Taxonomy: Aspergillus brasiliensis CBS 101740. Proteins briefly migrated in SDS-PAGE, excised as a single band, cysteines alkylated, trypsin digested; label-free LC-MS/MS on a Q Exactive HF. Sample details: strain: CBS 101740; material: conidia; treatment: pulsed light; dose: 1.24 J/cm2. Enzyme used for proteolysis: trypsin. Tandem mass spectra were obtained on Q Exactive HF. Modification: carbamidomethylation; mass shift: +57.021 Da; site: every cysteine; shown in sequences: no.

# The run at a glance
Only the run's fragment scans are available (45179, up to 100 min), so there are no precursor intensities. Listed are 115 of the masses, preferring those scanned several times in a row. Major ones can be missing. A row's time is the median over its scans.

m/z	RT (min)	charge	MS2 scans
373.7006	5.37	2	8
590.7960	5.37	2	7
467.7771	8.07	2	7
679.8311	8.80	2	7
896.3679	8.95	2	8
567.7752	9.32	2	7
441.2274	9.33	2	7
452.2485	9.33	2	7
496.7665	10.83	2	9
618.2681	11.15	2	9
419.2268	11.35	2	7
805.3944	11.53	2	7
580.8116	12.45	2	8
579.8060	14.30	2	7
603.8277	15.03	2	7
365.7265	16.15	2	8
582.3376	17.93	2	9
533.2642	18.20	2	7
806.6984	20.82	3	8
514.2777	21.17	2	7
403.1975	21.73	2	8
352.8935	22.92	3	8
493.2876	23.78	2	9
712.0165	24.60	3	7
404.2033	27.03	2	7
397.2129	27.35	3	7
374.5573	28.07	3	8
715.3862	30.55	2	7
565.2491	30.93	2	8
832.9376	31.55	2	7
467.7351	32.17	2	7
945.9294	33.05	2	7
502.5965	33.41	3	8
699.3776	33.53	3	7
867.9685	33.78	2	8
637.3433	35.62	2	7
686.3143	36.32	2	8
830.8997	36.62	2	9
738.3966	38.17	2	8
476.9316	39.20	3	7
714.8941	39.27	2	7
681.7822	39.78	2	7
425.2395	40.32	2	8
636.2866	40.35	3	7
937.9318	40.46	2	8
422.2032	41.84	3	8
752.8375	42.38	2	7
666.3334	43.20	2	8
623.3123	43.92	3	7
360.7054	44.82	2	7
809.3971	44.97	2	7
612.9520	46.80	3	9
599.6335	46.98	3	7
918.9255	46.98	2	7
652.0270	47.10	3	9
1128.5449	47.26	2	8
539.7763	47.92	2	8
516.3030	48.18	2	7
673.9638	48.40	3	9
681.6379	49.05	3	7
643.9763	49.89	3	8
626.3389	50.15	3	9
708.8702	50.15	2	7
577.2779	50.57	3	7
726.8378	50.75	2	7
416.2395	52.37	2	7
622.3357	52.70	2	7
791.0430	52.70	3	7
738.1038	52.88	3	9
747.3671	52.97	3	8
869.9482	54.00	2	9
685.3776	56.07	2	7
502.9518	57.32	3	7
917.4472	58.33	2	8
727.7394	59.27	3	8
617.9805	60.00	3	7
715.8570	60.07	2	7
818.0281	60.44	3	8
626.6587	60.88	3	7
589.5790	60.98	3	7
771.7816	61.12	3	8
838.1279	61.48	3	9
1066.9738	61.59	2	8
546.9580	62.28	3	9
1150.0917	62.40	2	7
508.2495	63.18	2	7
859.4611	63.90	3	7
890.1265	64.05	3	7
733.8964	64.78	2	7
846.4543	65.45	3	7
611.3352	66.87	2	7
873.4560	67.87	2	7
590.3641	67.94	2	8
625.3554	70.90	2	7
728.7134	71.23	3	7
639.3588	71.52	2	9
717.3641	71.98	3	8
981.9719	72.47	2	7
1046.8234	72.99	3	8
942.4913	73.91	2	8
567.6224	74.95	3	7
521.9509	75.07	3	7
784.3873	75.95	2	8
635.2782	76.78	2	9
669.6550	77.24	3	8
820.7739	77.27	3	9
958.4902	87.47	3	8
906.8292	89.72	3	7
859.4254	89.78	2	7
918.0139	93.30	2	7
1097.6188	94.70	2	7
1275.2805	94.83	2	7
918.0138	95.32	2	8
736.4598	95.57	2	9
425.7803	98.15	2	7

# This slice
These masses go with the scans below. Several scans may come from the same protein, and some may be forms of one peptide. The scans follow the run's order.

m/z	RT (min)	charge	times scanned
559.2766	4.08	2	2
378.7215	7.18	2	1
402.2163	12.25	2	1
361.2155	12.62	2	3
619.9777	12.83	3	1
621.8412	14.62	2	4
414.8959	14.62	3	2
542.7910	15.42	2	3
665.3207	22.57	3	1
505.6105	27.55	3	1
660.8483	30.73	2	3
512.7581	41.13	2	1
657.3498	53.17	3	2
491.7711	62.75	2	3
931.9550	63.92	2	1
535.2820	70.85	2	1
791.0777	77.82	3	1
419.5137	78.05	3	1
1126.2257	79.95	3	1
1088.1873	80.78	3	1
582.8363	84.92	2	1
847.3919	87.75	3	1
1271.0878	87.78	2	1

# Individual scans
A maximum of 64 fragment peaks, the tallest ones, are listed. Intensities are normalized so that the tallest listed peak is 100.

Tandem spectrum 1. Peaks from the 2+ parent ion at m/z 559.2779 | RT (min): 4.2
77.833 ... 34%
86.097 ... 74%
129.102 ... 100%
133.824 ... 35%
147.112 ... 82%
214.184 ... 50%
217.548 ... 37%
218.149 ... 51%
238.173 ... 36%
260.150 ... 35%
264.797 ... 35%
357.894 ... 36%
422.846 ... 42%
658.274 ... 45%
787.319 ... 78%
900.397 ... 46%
Peak assignments: 147.112 = y1, 218.149 = y2, 658.274 = b5, 787.319 = b6, 900.397 = b7, 129.102 = y1-H2O, 86.097 = imm L/I
Proposed peptides:
* REEENELAK | confident, 99%
Protein: DUF6987 domain-containing protein (ASPBRDRAFT_130294, A0A1L9UDQ2)

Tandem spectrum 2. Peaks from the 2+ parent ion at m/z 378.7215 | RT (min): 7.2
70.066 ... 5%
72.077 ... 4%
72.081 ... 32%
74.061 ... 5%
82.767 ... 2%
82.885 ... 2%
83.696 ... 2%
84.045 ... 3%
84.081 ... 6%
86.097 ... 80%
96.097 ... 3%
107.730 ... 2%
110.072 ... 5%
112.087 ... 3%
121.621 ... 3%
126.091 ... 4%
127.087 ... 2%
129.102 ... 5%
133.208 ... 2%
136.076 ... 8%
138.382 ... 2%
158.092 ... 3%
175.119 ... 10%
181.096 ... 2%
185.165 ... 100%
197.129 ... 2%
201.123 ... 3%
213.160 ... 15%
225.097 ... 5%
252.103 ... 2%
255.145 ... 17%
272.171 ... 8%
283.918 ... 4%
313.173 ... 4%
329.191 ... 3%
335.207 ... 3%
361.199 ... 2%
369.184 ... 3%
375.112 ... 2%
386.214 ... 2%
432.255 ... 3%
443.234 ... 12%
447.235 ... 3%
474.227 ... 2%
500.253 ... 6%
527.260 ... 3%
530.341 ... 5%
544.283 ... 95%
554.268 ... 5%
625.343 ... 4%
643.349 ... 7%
Peak assignments: 175.119 = y1, 272.171 = y2, 386.214 = y3, 443.234 = y4, 544.283 = y5, 643.349 = y6, 213.160 = b2, 158.092 = y1-NH3, 255.145 = y2-NH3, 369.184 = y3-NH3, 527.260 = y5-NH3, 625.343 = y6-H2O, 313.173 = y6-H2O²⁺, 185.165 = a2, 201.123 = int VT, 70.066 = imm P, 72.081 = imm V, 74.061 = imm T, 86.097 = imm L/I, 112.087 = imm R-NH3
Proposed peptides:
* LVTGNPR | confident, 99%
Protein: DUF6987 domain-containing protein (ASPBRDRAFT_130294, A0A1L9UDQ2)

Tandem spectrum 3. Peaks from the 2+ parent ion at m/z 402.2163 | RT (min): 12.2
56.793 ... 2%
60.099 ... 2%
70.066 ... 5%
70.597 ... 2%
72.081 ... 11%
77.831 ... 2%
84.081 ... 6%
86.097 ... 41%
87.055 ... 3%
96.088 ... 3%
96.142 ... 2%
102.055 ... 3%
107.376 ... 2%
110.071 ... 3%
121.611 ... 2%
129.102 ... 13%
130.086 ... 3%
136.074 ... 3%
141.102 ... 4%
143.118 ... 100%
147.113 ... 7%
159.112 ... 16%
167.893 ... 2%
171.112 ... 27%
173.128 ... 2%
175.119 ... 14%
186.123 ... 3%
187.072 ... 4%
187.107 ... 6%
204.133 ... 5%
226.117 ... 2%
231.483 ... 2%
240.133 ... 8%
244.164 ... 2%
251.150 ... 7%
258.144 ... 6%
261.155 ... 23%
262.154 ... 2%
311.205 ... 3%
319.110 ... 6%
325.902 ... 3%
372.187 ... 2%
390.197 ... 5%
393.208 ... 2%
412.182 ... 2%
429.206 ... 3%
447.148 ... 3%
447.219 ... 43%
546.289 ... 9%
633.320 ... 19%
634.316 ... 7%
Peak assignments: 147.113 = y1, 204.133 = y2, 261.155 = y3, 390.197 = y4, 447.219 = y5, 546.289 = y6, 633.320 = y7, 171.112 = b2, 258.144 = b3, 129.102 = y1-H2O, 130.086 = y1-NH3, 186.123 = y2-H2O, 187.107 = y2-NH3, 372.187 = y4-H2O, 429.206 = y5-H2O, 240.133 = b3-H2O, 143.118 = a2, 393.208 = p-H2O²⁺, 187.072 = int GE, 72.081 = imm V, 84.081 = imm K-NH3, 86.097 = imm L/I, 102.055 = imm E
Proposed peptides:
* GLSVGEGGK | confident, 99%
Protein: DUF6987 domain-containing protein (ASPBRDRAFT_130294, A0A1L9UDQ2)

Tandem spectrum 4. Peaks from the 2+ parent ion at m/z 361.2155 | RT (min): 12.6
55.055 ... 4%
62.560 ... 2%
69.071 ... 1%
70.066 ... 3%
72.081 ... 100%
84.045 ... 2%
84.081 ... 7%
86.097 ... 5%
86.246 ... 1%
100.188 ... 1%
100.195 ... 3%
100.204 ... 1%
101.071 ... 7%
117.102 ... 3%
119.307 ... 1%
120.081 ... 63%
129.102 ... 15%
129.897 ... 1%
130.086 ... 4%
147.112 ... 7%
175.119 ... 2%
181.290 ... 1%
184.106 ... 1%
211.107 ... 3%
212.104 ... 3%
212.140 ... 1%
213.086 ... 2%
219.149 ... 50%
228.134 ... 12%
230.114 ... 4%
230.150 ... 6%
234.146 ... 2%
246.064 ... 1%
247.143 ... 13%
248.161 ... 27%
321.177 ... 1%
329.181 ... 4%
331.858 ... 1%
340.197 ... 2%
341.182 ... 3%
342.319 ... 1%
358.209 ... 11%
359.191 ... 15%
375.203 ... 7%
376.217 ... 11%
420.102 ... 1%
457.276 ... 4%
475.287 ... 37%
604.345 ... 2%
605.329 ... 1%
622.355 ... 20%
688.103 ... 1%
Peak assignments: 147.112 = y1, 475.287 = y5, 622.355 = y6, 247.143 = b2, 129.102 = y1-H2O, 130.086 = y1-NH3, 457.276 = y5-H2O, 604.345 = y6-H2O, 605.329 = y6-NH3, 219.149 = a2, 329.181 = int LASG, 72.081 = imm V, 84.081 = imm K-NH3, 86.097 = imm L/I, 120.081 = imm F
Proposed peptides:
* VFLASGK | doubtful, 35%
Protein: Plasma membrane ATPase (ASPBRDRAFT_75128, A0A1L9UJ99), if the peptide is right

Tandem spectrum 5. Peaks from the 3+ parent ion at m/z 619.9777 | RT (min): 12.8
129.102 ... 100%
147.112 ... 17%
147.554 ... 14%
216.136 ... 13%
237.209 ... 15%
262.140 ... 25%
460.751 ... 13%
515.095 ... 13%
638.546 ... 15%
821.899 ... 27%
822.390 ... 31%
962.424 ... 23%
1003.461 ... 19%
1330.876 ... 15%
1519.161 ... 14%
Peak assignments: 147.112 = y1, 262.140 = y2, 1003.461 = y9, 821.899 = y15²⁺, 216.136 = b2, 129.102 = y1-H2O
Proposed peptides:
* KSPEEGVKEQAGQVEDK | fairly confident, 90%
Protein: DUF6987 domain-containing protein (ASPBRDRAFT_130294, A0A1L9UDQ2)

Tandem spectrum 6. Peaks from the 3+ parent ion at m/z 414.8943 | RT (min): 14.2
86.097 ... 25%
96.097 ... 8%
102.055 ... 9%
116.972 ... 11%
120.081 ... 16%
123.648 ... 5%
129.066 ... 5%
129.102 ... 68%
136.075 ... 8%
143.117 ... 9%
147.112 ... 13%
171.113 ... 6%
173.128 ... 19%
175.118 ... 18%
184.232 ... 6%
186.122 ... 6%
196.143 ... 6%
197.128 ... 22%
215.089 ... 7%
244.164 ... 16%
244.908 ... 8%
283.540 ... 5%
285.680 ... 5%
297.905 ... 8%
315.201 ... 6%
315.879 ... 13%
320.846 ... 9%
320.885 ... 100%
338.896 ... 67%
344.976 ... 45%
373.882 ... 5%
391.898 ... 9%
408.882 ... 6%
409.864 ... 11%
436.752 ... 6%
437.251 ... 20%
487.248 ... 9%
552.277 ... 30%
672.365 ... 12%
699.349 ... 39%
Peak assignments: 147.112 = y1, 244.164 = y2, 315.201 = y3, 487.248 = y5, 672.365 = y7, 129.102 = y1-H2O, 86.097 = imm L/I, 102.055 = imm E
Proposed peptides:
* QLESLGKGDAPK | fairly confident, 90%
Protein: DUF6987 domain-containing protein (ASPBRDRAFT_130294, A0A1L9UDQ2)

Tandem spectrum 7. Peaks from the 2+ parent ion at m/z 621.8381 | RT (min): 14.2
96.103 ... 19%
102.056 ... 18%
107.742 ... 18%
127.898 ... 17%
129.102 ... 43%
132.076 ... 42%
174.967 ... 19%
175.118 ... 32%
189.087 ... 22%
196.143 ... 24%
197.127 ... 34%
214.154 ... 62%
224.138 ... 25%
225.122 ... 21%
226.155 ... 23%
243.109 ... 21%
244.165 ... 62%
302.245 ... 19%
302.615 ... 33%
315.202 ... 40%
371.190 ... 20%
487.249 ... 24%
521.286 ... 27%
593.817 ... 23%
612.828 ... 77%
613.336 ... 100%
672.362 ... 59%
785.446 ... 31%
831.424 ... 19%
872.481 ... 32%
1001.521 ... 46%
The same neutral mass as scan 6, in a different charge state and at about the same time. Recurring here: scan 6's y2, y3, y5 and y7.
Peak assignments: 244.165 = y2, 315.202 = y3, 487.249 = y5, 672.362 = y7, 785.446 = y8, 872.481 = y9, 1001.521 = y10, 371.190 = b3, 129.102 = y1-H2O, 226.155 = y2-H2O, 224.138 = b2-H2O, 225.122 = b2-NH3, 214.154 = a2, 612.828 = p-H2O²⁺, 102.056 = imm E, 613.336 = p-H2O²⁺ 13C
Proposed peptides:
* QLESLGKGDAPK | confident, 99%
Protein: DUF6987 domain-containing protein (ASPBRDRAFT_130294, A0A1L9UDQ2)

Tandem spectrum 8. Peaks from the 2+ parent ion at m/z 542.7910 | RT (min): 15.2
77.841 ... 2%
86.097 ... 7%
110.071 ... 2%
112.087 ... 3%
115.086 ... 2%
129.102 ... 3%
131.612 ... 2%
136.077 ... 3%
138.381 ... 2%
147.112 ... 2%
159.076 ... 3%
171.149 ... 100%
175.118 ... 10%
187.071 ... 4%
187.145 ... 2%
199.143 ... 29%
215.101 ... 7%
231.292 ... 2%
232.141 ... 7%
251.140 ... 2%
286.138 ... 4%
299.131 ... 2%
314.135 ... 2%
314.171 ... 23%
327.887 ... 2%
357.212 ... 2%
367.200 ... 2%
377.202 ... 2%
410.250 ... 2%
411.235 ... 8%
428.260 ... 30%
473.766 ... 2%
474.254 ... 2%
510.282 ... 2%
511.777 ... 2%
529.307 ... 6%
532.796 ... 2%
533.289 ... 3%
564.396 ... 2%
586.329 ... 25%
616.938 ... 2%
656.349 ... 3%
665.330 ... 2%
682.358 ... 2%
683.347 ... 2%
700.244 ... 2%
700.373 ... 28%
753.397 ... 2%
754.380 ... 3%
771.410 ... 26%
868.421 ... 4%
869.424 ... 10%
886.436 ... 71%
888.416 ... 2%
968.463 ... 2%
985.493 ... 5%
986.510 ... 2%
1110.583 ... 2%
Peak assignments: 175.118 = y1, 232.141 = y2, 428.260 = y4, 529.307 = y5, 586.329 = y6, 700.373 = y7, 771.410 = y8, 886.436 = y9, 985.493 = y10, 199.143 = b2, 314.171 = b3, 410.250 = y4-H2O, 411.235 = y4-NH3, 682.358 = y7-H2O, 683.347 = y7-NH3, 753.397 = y8-H2O, 377.202 = y8-H2O²⁺, 868.421 = y9-H2O, 367.200 = b4-H2O, 171.149 = a2, 159.076 = int GT, 187.071 = int DA, 215.101 = int VD, 286.138 = int VDA, 112.087 = imm R-NH3
Proposed peptides:
* VVDANGTPVGR | confident, 99%
Protein: DUF6987 domain-containing protein (ASPBRDRAFT_130294, A0A1L9UDQ2)

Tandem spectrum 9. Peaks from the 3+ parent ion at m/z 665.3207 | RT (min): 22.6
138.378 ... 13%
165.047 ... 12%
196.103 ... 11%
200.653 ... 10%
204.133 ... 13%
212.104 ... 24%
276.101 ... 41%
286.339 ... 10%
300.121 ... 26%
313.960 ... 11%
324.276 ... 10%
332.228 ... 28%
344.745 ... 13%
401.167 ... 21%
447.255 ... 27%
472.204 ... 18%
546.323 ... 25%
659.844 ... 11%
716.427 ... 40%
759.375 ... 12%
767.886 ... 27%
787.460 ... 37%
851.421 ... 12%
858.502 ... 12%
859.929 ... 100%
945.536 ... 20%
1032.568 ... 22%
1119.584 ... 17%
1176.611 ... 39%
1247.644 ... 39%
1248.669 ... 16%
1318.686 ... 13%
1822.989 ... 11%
Peak assignments: 204.133 = y2, 332.228 = y3, 447.255 = y4, 546.323 = y5, 716.427 = y7, 787.460 = y8, 858.502 = y9, 945.536 = y10, 1032.568 = y11, 1119.584 = y12, 1176.611 = y13, 1247.644 = y14, 1318.686 = y15, 659.844 = y15²⁺, 767.886 = y17²⁺, 859.929 = y19²⁺, 276.101 = b3, 759.375 = y17-NH3²⁺, 851.421 = y19-NH3²⁺, 212.104 = b3-CH4SO, 401.167 = int PSDT, 472.204 = int PSDTA
Proposed peptides:
* GAM[+15.9949]PSDTAAGSSSAAGLVDKGK | confident, 99%
Protein: DUF6987 domain-containing protein (ASPBRDRAFT_130294, A0A1L9UDQ2)

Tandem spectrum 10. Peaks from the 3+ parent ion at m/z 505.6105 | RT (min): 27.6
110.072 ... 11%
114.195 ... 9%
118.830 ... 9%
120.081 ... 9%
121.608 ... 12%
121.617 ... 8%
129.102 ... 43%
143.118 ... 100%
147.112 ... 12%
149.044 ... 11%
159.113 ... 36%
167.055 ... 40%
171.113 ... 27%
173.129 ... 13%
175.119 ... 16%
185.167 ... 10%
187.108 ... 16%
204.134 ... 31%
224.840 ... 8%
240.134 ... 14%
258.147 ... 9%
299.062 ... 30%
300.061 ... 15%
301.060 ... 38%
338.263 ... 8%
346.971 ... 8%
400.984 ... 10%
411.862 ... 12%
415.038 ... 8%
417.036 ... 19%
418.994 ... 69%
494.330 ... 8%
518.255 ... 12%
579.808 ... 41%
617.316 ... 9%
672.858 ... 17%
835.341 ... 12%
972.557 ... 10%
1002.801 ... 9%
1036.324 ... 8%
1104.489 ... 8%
Relative to scan 3, this peptide measures about 711.39 Da heavier. The peaks in common include scan 3's b2, b3, y1 and y2.
Peak assignments: 147.112 = y1, 204.134 = y2, 518.255 = y5, 579.808 = y12²⁺, 672.858 = y14²⁺, 171.113 = b2, 258.147 = b3, 129.102 = y1-H2O, 187.108 = y2-NH3, 240.134 = b3-H2O, 143.118 = a2
Proposed peptides:
* GLSVGEGGKIVNAEGK | confident, 99%
Protein: DUF6987 domain-containing protein (ASPBRDRAFT_130294, A0A1L9UDQ2)

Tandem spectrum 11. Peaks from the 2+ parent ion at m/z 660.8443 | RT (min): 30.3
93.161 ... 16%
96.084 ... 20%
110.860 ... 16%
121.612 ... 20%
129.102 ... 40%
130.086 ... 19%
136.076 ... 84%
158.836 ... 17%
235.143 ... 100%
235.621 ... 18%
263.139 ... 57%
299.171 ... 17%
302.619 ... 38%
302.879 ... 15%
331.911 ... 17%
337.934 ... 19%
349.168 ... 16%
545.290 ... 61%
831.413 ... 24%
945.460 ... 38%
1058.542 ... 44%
Peak assignments: 349.168 = y3, 545.290 = y5, 831.413 = y8, 945.460 = y9, 1058.542 = y10, 263.139 = b2, 129.102 = y1-H2O, 130.086 = y1-NH3, 235.143 = a2, 299.171 = int INA, 136.076 = imm Y
Proposed peptides:
* YVINASQPVSDK | fairly confident, 90%
Protein: Ribosomal protein L22e (ASPBRDRAFT_117328, A0A1L9UWA8)

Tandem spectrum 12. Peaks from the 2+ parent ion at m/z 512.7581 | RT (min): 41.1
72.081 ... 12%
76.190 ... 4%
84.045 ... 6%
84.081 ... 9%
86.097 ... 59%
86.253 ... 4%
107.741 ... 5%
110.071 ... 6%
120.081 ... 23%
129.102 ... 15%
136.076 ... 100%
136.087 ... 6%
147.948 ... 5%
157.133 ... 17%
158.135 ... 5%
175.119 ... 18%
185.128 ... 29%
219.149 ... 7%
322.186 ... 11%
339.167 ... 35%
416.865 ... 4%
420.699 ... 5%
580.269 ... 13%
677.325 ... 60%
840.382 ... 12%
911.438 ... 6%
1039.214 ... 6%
Peak assignments: 175.119 = y1, 322.186 = y2, 580.269 = y4, 677.325 = y5, 339.167 = y5²⁺, 840.382 = y6, 420.699 = y6²⁺, 911.438 = y7, 185.128 = b2, 157.133 = a2, 84.045 = imm E-H2O, 86.097 = imm L/I, 120.081 = imm F, 136.076 = imm Y, 158.135 = a2 13C
Proposed peptides:
* LAYPEEFR | confident, 99%
Protein: Uncharacterized protein (ASPBRDRAFT_59294, A0A1L9U5B3)

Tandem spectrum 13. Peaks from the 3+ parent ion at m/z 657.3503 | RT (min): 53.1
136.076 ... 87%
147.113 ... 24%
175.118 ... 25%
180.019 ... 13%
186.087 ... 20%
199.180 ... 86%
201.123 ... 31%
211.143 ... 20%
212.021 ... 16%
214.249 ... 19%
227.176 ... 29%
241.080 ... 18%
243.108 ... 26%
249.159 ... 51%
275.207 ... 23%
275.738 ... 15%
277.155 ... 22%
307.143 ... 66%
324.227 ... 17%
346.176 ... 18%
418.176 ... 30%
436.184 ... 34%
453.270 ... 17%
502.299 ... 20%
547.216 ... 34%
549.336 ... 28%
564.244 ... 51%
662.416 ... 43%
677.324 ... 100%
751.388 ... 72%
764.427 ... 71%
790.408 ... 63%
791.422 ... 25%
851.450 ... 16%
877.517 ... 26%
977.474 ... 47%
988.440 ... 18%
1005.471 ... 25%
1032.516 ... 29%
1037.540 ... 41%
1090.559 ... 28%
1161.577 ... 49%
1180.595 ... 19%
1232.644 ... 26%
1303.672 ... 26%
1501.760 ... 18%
Peak assignments: 147.113 = y1, 307.143 = y2, 436.184 = y3, 564.244 = y4, 677.324 = y5, 790.408 = y6, 1032.516 = y9, 1161.577 = y10, 418.176 = y3-H2O, 547.216 = y4-NH3, 549.336 = b5-H2O, 662.416 = b6-H2O, 201.123 = a2, 243.108 = int GGQ, 324.227 = int PLI, 453.270 = int PLIE
Proposed peptides:
* EVKPLIEEGGQILQECK | confident, 99%
Protein: DUF6987 domain-containing protein (ASPBRDRAFT_130294, A0A1L9UDQ2)
Likely interfering peptide: LYCIYVAVGQK, charge 2, m/z 657.35; its peaks: 277.155 = b2, 502.299 = y5, 764.427 = y7, 877.517 = y8, 1037.540 = y9

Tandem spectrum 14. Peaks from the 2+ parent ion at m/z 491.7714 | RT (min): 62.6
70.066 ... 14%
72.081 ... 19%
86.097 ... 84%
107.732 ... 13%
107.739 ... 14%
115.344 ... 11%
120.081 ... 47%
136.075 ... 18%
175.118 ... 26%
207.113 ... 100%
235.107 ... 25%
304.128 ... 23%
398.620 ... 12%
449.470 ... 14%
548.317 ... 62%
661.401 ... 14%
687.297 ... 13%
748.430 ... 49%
Peak assignments: 175.118 = y1, 548.317 = y4, 661.401 = y5, 748.430 = y6, 235.107 = b2, 304.128 = b3-H2O, 207.113 = a2, 70.066 = imm P, 86.097 = imm L/I, 120.081 = imm F, 136.075 = imm Y
Proposed peptides:
* SFSLPYLR | confident, 99%
Protein: Uroporphyrinogen decarboxylase (ASPBRDRAFT_172619, A0A1L9UTG8)

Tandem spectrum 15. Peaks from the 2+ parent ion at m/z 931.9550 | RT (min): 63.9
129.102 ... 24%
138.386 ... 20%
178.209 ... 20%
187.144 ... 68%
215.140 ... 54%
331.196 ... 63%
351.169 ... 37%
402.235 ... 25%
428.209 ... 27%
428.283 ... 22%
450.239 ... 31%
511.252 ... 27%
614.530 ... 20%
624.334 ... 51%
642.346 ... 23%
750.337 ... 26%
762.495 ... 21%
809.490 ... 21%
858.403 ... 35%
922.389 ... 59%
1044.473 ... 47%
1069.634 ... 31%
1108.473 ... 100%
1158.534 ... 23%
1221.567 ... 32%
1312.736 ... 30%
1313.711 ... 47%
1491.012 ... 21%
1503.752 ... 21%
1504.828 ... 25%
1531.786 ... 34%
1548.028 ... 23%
Peak assignments: 351.169 = y3, 450.239 = y4, 750.337 = y7, 922.389 = y9, 1108.473 = y10, 1221.567 = y11, 215.140 = b2, 642.346 = b7, 129.102 = y1-H2O, 1044.473 = y10-CH4SO, 511.252 = b6-H2O, 624.334 = b7-H2O, 187.144 = a2
Proposed peptides:
* TIAADGLIWGDNGEVM[+15.9949]GK | fairly confident, 90%
Protein: DUF6987 domain-containing protein (ASPBRDRAFT_130294, A0A1L9UDQ2)

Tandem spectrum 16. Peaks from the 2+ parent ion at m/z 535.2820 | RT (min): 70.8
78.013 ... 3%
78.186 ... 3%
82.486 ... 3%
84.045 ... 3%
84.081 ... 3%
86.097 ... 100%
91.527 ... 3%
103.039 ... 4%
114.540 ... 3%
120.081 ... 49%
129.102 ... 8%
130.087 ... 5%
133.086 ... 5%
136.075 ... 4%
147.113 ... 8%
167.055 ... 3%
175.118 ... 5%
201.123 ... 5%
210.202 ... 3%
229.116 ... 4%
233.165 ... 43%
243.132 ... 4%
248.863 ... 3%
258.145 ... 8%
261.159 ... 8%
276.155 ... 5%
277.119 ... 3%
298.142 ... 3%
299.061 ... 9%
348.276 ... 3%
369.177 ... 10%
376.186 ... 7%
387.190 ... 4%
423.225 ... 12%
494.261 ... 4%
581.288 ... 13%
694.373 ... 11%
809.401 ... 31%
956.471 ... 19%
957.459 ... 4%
Peak assignments: 147.113 = y1, 276.155 = y2, 423.225 = y3, 494.261 = y4, 581.288 = y5, 694.373 = y6, 809.401 = y7, 956.471 = y8, 261.159 = b2, 376.186 = b3, 129.102 = y1-H2O, 130.087 = y1-NH3, 258.145 = y2-H2O, 233.165 = a2, 201.123 = int LS, 229.116 = int DL, 277.119 = int FE, 84.045 = imm E-H2O, 84.081 = imm K-NH3, 86.097 = imm L/I, 120.081 = imm F
Proposed peptides:
* IFDLSAFEK | confident, 99%
Protein: Ribosomal protein L22e (ASPBRDRAFT_117328, A0A1L9UWA8)

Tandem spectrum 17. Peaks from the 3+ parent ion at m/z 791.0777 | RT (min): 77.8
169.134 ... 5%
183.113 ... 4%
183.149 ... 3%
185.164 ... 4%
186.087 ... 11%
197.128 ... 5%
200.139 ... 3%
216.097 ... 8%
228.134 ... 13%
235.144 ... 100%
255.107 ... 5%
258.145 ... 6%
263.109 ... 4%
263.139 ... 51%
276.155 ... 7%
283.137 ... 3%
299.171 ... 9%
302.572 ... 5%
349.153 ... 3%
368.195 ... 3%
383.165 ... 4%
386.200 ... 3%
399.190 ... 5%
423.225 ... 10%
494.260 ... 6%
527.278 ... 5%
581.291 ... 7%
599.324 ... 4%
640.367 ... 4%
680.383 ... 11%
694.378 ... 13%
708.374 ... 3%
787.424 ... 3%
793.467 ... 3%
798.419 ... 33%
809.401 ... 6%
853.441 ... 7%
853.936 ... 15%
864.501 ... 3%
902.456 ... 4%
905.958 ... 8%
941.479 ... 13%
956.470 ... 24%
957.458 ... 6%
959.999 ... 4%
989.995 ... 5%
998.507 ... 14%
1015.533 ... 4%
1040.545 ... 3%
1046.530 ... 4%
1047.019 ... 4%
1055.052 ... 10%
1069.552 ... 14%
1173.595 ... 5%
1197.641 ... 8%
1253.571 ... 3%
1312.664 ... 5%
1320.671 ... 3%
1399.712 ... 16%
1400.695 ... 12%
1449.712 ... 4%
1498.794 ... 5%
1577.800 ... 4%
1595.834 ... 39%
Compared with scan 11, the neutral mass is about 1050.54 Da heavier. Recurring here: scan 11's b2. Shifted by that mass: scan 11's y3 to 1399.712 (y12 here), y5 to 1595.834 (y14 here).
Peak assignments: 276.155 = y2, 423.225 = y3, 494.260 = y4, 581.291 = y5, 694.378 = y6, 809.401 = y7, 956.470 = y8, 1069.552 = y9, 1197.641 = y10, 599.324 = y10²⁺, 1312.664 = y11, 1399.712 = y12, 1498.794 = y13, 1595.834 = y14, 798.419 = y14²⁺, 905.958 = y16²⁺, 941.479 = y17²⁺, 998.507 = y18²⁺, 1055.052 = y19²⁺, 263.139 = b2, 708.374 = b13²⁺, 258.145 = y2-H2O, 1577.800 = y14-H2O, 853.441 = y15-H2O²⁺, 853.936 = y15-NH3²⁺, 989.995 = y18-NH3²⁺, 1046.530 = y19-NH3²⁺, 235.144 = a2, 169.134 = int PV-CO, 186.087 = int NA, 197.128 = int PV, 200.139 = int IN-CO, 216.097 = int SQ, 228.134 = int IN, 299.171 = int INA, 386.200 = int INAS, 399.190 = int PVSD, 527.278 = int PVSDK, 640.367 = int PVSDKI
Proposed peptides:
* YVINASQPVSDKIFDLSAFEK | confident, 99%
Protein: Ribosomal protein L22e (ASPBRDRAFT_117328, A0A1L9UWA8)

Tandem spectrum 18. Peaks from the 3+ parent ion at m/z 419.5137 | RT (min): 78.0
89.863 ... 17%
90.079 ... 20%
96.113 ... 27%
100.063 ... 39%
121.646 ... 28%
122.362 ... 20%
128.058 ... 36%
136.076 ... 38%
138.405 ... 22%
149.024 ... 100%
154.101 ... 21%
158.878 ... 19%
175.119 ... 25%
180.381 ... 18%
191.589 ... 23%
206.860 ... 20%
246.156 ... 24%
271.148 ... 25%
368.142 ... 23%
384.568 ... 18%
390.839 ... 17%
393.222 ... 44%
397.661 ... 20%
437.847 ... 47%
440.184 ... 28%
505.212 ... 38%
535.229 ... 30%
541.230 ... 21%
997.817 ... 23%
Peak assignments: none made
Proposed peptides: no peptide assigned

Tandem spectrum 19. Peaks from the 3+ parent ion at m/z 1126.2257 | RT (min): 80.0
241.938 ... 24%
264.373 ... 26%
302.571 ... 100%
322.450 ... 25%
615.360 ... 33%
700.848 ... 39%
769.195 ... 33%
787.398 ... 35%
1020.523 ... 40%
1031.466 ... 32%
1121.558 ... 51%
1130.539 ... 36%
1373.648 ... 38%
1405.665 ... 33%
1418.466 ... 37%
Peak assignments: 615.360 = y6, 787.398 = y8, 1031.466 = y10, 1130.539 = y11, 1373.648 = y13
Proposed peptides:
* KDLTRPFQEGIDLMVNGSGWVEDGDGNIVGR picked at isotope +2 | tentative, 50%
* KDLTRPFQEGIDLMVN[+0.9840]GSGWVEDGDGNIVGR picked at isotope +1 | doubtful, 5%
The 1 Da shift has two readings: isotope or deamidation.
Protein: DUF6987 domain-containing protein (ASPBRDRAFT_130294, A0A1L9UDQ2), if the peptide is right

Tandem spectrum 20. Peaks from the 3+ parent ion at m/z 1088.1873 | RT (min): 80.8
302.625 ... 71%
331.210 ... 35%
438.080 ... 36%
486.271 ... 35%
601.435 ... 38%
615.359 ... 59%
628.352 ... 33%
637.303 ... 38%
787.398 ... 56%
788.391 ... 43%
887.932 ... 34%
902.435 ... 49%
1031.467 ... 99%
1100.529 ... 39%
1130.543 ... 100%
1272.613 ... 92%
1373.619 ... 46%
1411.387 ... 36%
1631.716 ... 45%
Peak assignments: 331.210 = y3, 615.359 = y6, 787.398 = y8, 902.435 = y9, 1031.467 = y10, 1130.543 = y11, 1373.619 = y13, 1631.716 = y16, 486.271 = b4, 1272.613 = b11
Proposed peptides:
* DLTRPFQEGIDLM[+15.9949]VNGSGWVEDGDGNIVGR | fairly confident, 90%
Protein: DUF6987 domain-containing protein (ASPBRDRAFT_130294, A0A1L9UDQ2)

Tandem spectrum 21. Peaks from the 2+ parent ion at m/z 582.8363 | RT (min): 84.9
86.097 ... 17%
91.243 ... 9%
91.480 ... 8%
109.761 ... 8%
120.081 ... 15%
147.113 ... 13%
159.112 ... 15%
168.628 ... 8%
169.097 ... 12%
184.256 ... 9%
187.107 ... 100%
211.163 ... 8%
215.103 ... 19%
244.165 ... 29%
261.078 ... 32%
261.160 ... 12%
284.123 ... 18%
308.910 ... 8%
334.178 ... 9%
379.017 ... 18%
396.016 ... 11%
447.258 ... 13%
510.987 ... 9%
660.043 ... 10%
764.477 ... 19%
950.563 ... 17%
Peak assignments: 147.113 = y1, 244.165 = y2, 764.477 = y6, 950.563 = y8, 215.103 = b2, 284.123 = b3-H2O, 187.107 = a2, 261.160 = int FI, 334.178 = int SVF, 447.258 = int SVFI, 86.097 = imm L/I, 120.081 = imm F
Proposed peptides:
* DVSVFILFPK | fairly confident, 90%
Protein: Threonine synthase (ASPBRDRAFT_43453, A0A1L9UKJ6)

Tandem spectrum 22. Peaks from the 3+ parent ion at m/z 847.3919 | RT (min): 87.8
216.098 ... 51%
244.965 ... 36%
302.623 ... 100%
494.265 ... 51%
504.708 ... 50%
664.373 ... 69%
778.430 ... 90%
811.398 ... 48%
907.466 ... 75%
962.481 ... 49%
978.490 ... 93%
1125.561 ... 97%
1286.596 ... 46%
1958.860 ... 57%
Peak assignments: 494.265 = y4, 664.373 = y6, 778.430 = y7, 907.466 = y8, 978.490 = y9, 1125.561 = y10, 216.098 = b2
Proposed peptides:
* NTTDVTTLFDFCFAENGLTAFR | fairly confident, 90%
Protein: Phosphomannomutase (ASPBRDRAFT_56532, A0A1L9UGP3)

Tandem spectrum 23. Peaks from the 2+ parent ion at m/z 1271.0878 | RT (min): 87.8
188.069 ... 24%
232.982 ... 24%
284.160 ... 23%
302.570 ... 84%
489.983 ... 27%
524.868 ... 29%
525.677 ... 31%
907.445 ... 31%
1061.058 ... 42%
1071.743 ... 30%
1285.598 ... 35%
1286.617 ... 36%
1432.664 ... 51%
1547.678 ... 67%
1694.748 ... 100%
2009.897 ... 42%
Peak assignments: 907.445 = y8, 1285.598 = y11, 1432.664 = y12, 1547.678 = y13, 1694.748 = y14, 2009.897 = y17
Proposed peptides:
* NTTDVTTLFDFCFAENGLTAFR picked at isotope +1 | tentative, 45%
* N[+0.9840]TTDVTTLFDFCFAENGLTAFR | doubtful, 15%
The 1 Da shift has two readings: isotope or deamidation.
Protein: Phosphomannomutase (ASPBRDRAFT_56532, A0A1L9UGP3), if the peptide is right

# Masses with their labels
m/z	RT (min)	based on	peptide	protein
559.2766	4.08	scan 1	REEENELAK	DUF6987 domain-containing protein (A0A1L9UDQ2)
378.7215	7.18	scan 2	LVTGNPR	DUF6987 domain-containing protein (A0A1L9UDQ2)
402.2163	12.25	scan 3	GLSVGEGGK	DUF6987 domain-containing protein (A0A1L9UDQ2)
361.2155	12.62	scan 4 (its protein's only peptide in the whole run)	VFLASGK (only a guess)	Plasma membrane ATPase (A0A1L9UJ99), if the peptide is right (rests on one peptide)
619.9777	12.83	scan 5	KSPEEGVKEQAGQVEDK	DUF6987 domain-containing protein (A0A1L9UDQ2)
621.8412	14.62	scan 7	QLESLGKGDAPK	DUF6987 domain-containing protein (A0A1L9UDQ2)
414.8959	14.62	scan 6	QLESLGKGDAPK	DUF6987 domain-containing protein (A0A1L9UDQ2)
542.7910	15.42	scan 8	VVDANGTPVGR	DUF6987 domain-containing protein (A0A1L9UDQ2)
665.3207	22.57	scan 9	GAM[+15.9949]PSDTAAGSSSAAGLVDKGK	DUF6987 domain-containing protein (A0A1L9UDQ2)
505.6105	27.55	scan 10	GLSVGEGGKIVNAEGK	DUF6987 domain-containing protein (A0A1L9UDQ2)
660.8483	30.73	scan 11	YVINASQPVSDK	Ribosomal protein L22e (A0A1L9UWA8)
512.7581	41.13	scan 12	LAYPEEFR	Uncharacterized protein (A0A1L9U5B3)
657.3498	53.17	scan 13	EVKPLIEEGGQILQECK	DUF6987 domain-containing protein (A0A1L9UDQ2)
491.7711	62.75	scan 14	SFSLPYLR	Uroporphyrinogen decarboxylase (A0A1L9UTG8)
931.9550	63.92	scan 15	TIAADGLIWGDNGEVM[+15.9949]GK	DUF6987 domain-containing protein (A0A1L9UDQ2)
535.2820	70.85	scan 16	IFDLSAFEK	Ribosomal protein L22e (A0A1L9UWA8)
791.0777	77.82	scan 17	YVINASQPVSDKIFDLSAFEK	Ribosomal protein L22e (A0A1L9UWA8)
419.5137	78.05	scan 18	unassigned	-
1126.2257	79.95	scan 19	KDLTRPFQEGIDLMVNGSGWVEDGDGNIVGR picked at isotope +2 (uncertain)	DUF6987 domain-containing protein (A0A1L9UDQ2), if the peptide is right
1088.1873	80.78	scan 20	DLTRPFQEGIDLM[+15.9949]VNGSGWVEDGDGNIVGR	DUF6987 domain-containing protein (A0A1L9UDQ2)
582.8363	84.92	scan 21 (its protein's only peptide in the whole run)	DVSVFILFPK	Threonine synthase (A0A1L9UKJ6) (rests on one peptide)
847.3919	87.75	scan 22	NTTDVTTLFDFCFAENGLTAFR	Phosphomannomutase (A0A1L9UGP3)
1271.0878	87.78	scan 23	NTTDVTTLFDFCFAENGLTAFR picked at isotope +1 (only a guess)	Phosphomannomutase (A0A1L9UGP3), if the peptide is right

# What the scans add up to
- Scans 1, 2, 3, 5, 6, 7, 8, 9, 10, 13, 15 and 20: 11 peptides of DUF6987 domain-containing protein (ASPBRDRAFT_130294, A0A1L9UDQ2). These scans cover residues 10-21, 68-84, 132-153, 243-258, 500-517, 528-557, 628-634, 687-697, 821-829 and 872-888 of its 1026 residues. Scan 19 may belong here too.
- Scans 11, 16 and 17: 3 peptides of Ribosomal protein L22e (ASPBRDRAFT_117328, A0A1L9UWA8). These scans cover residues 13-33 of its 127 residues.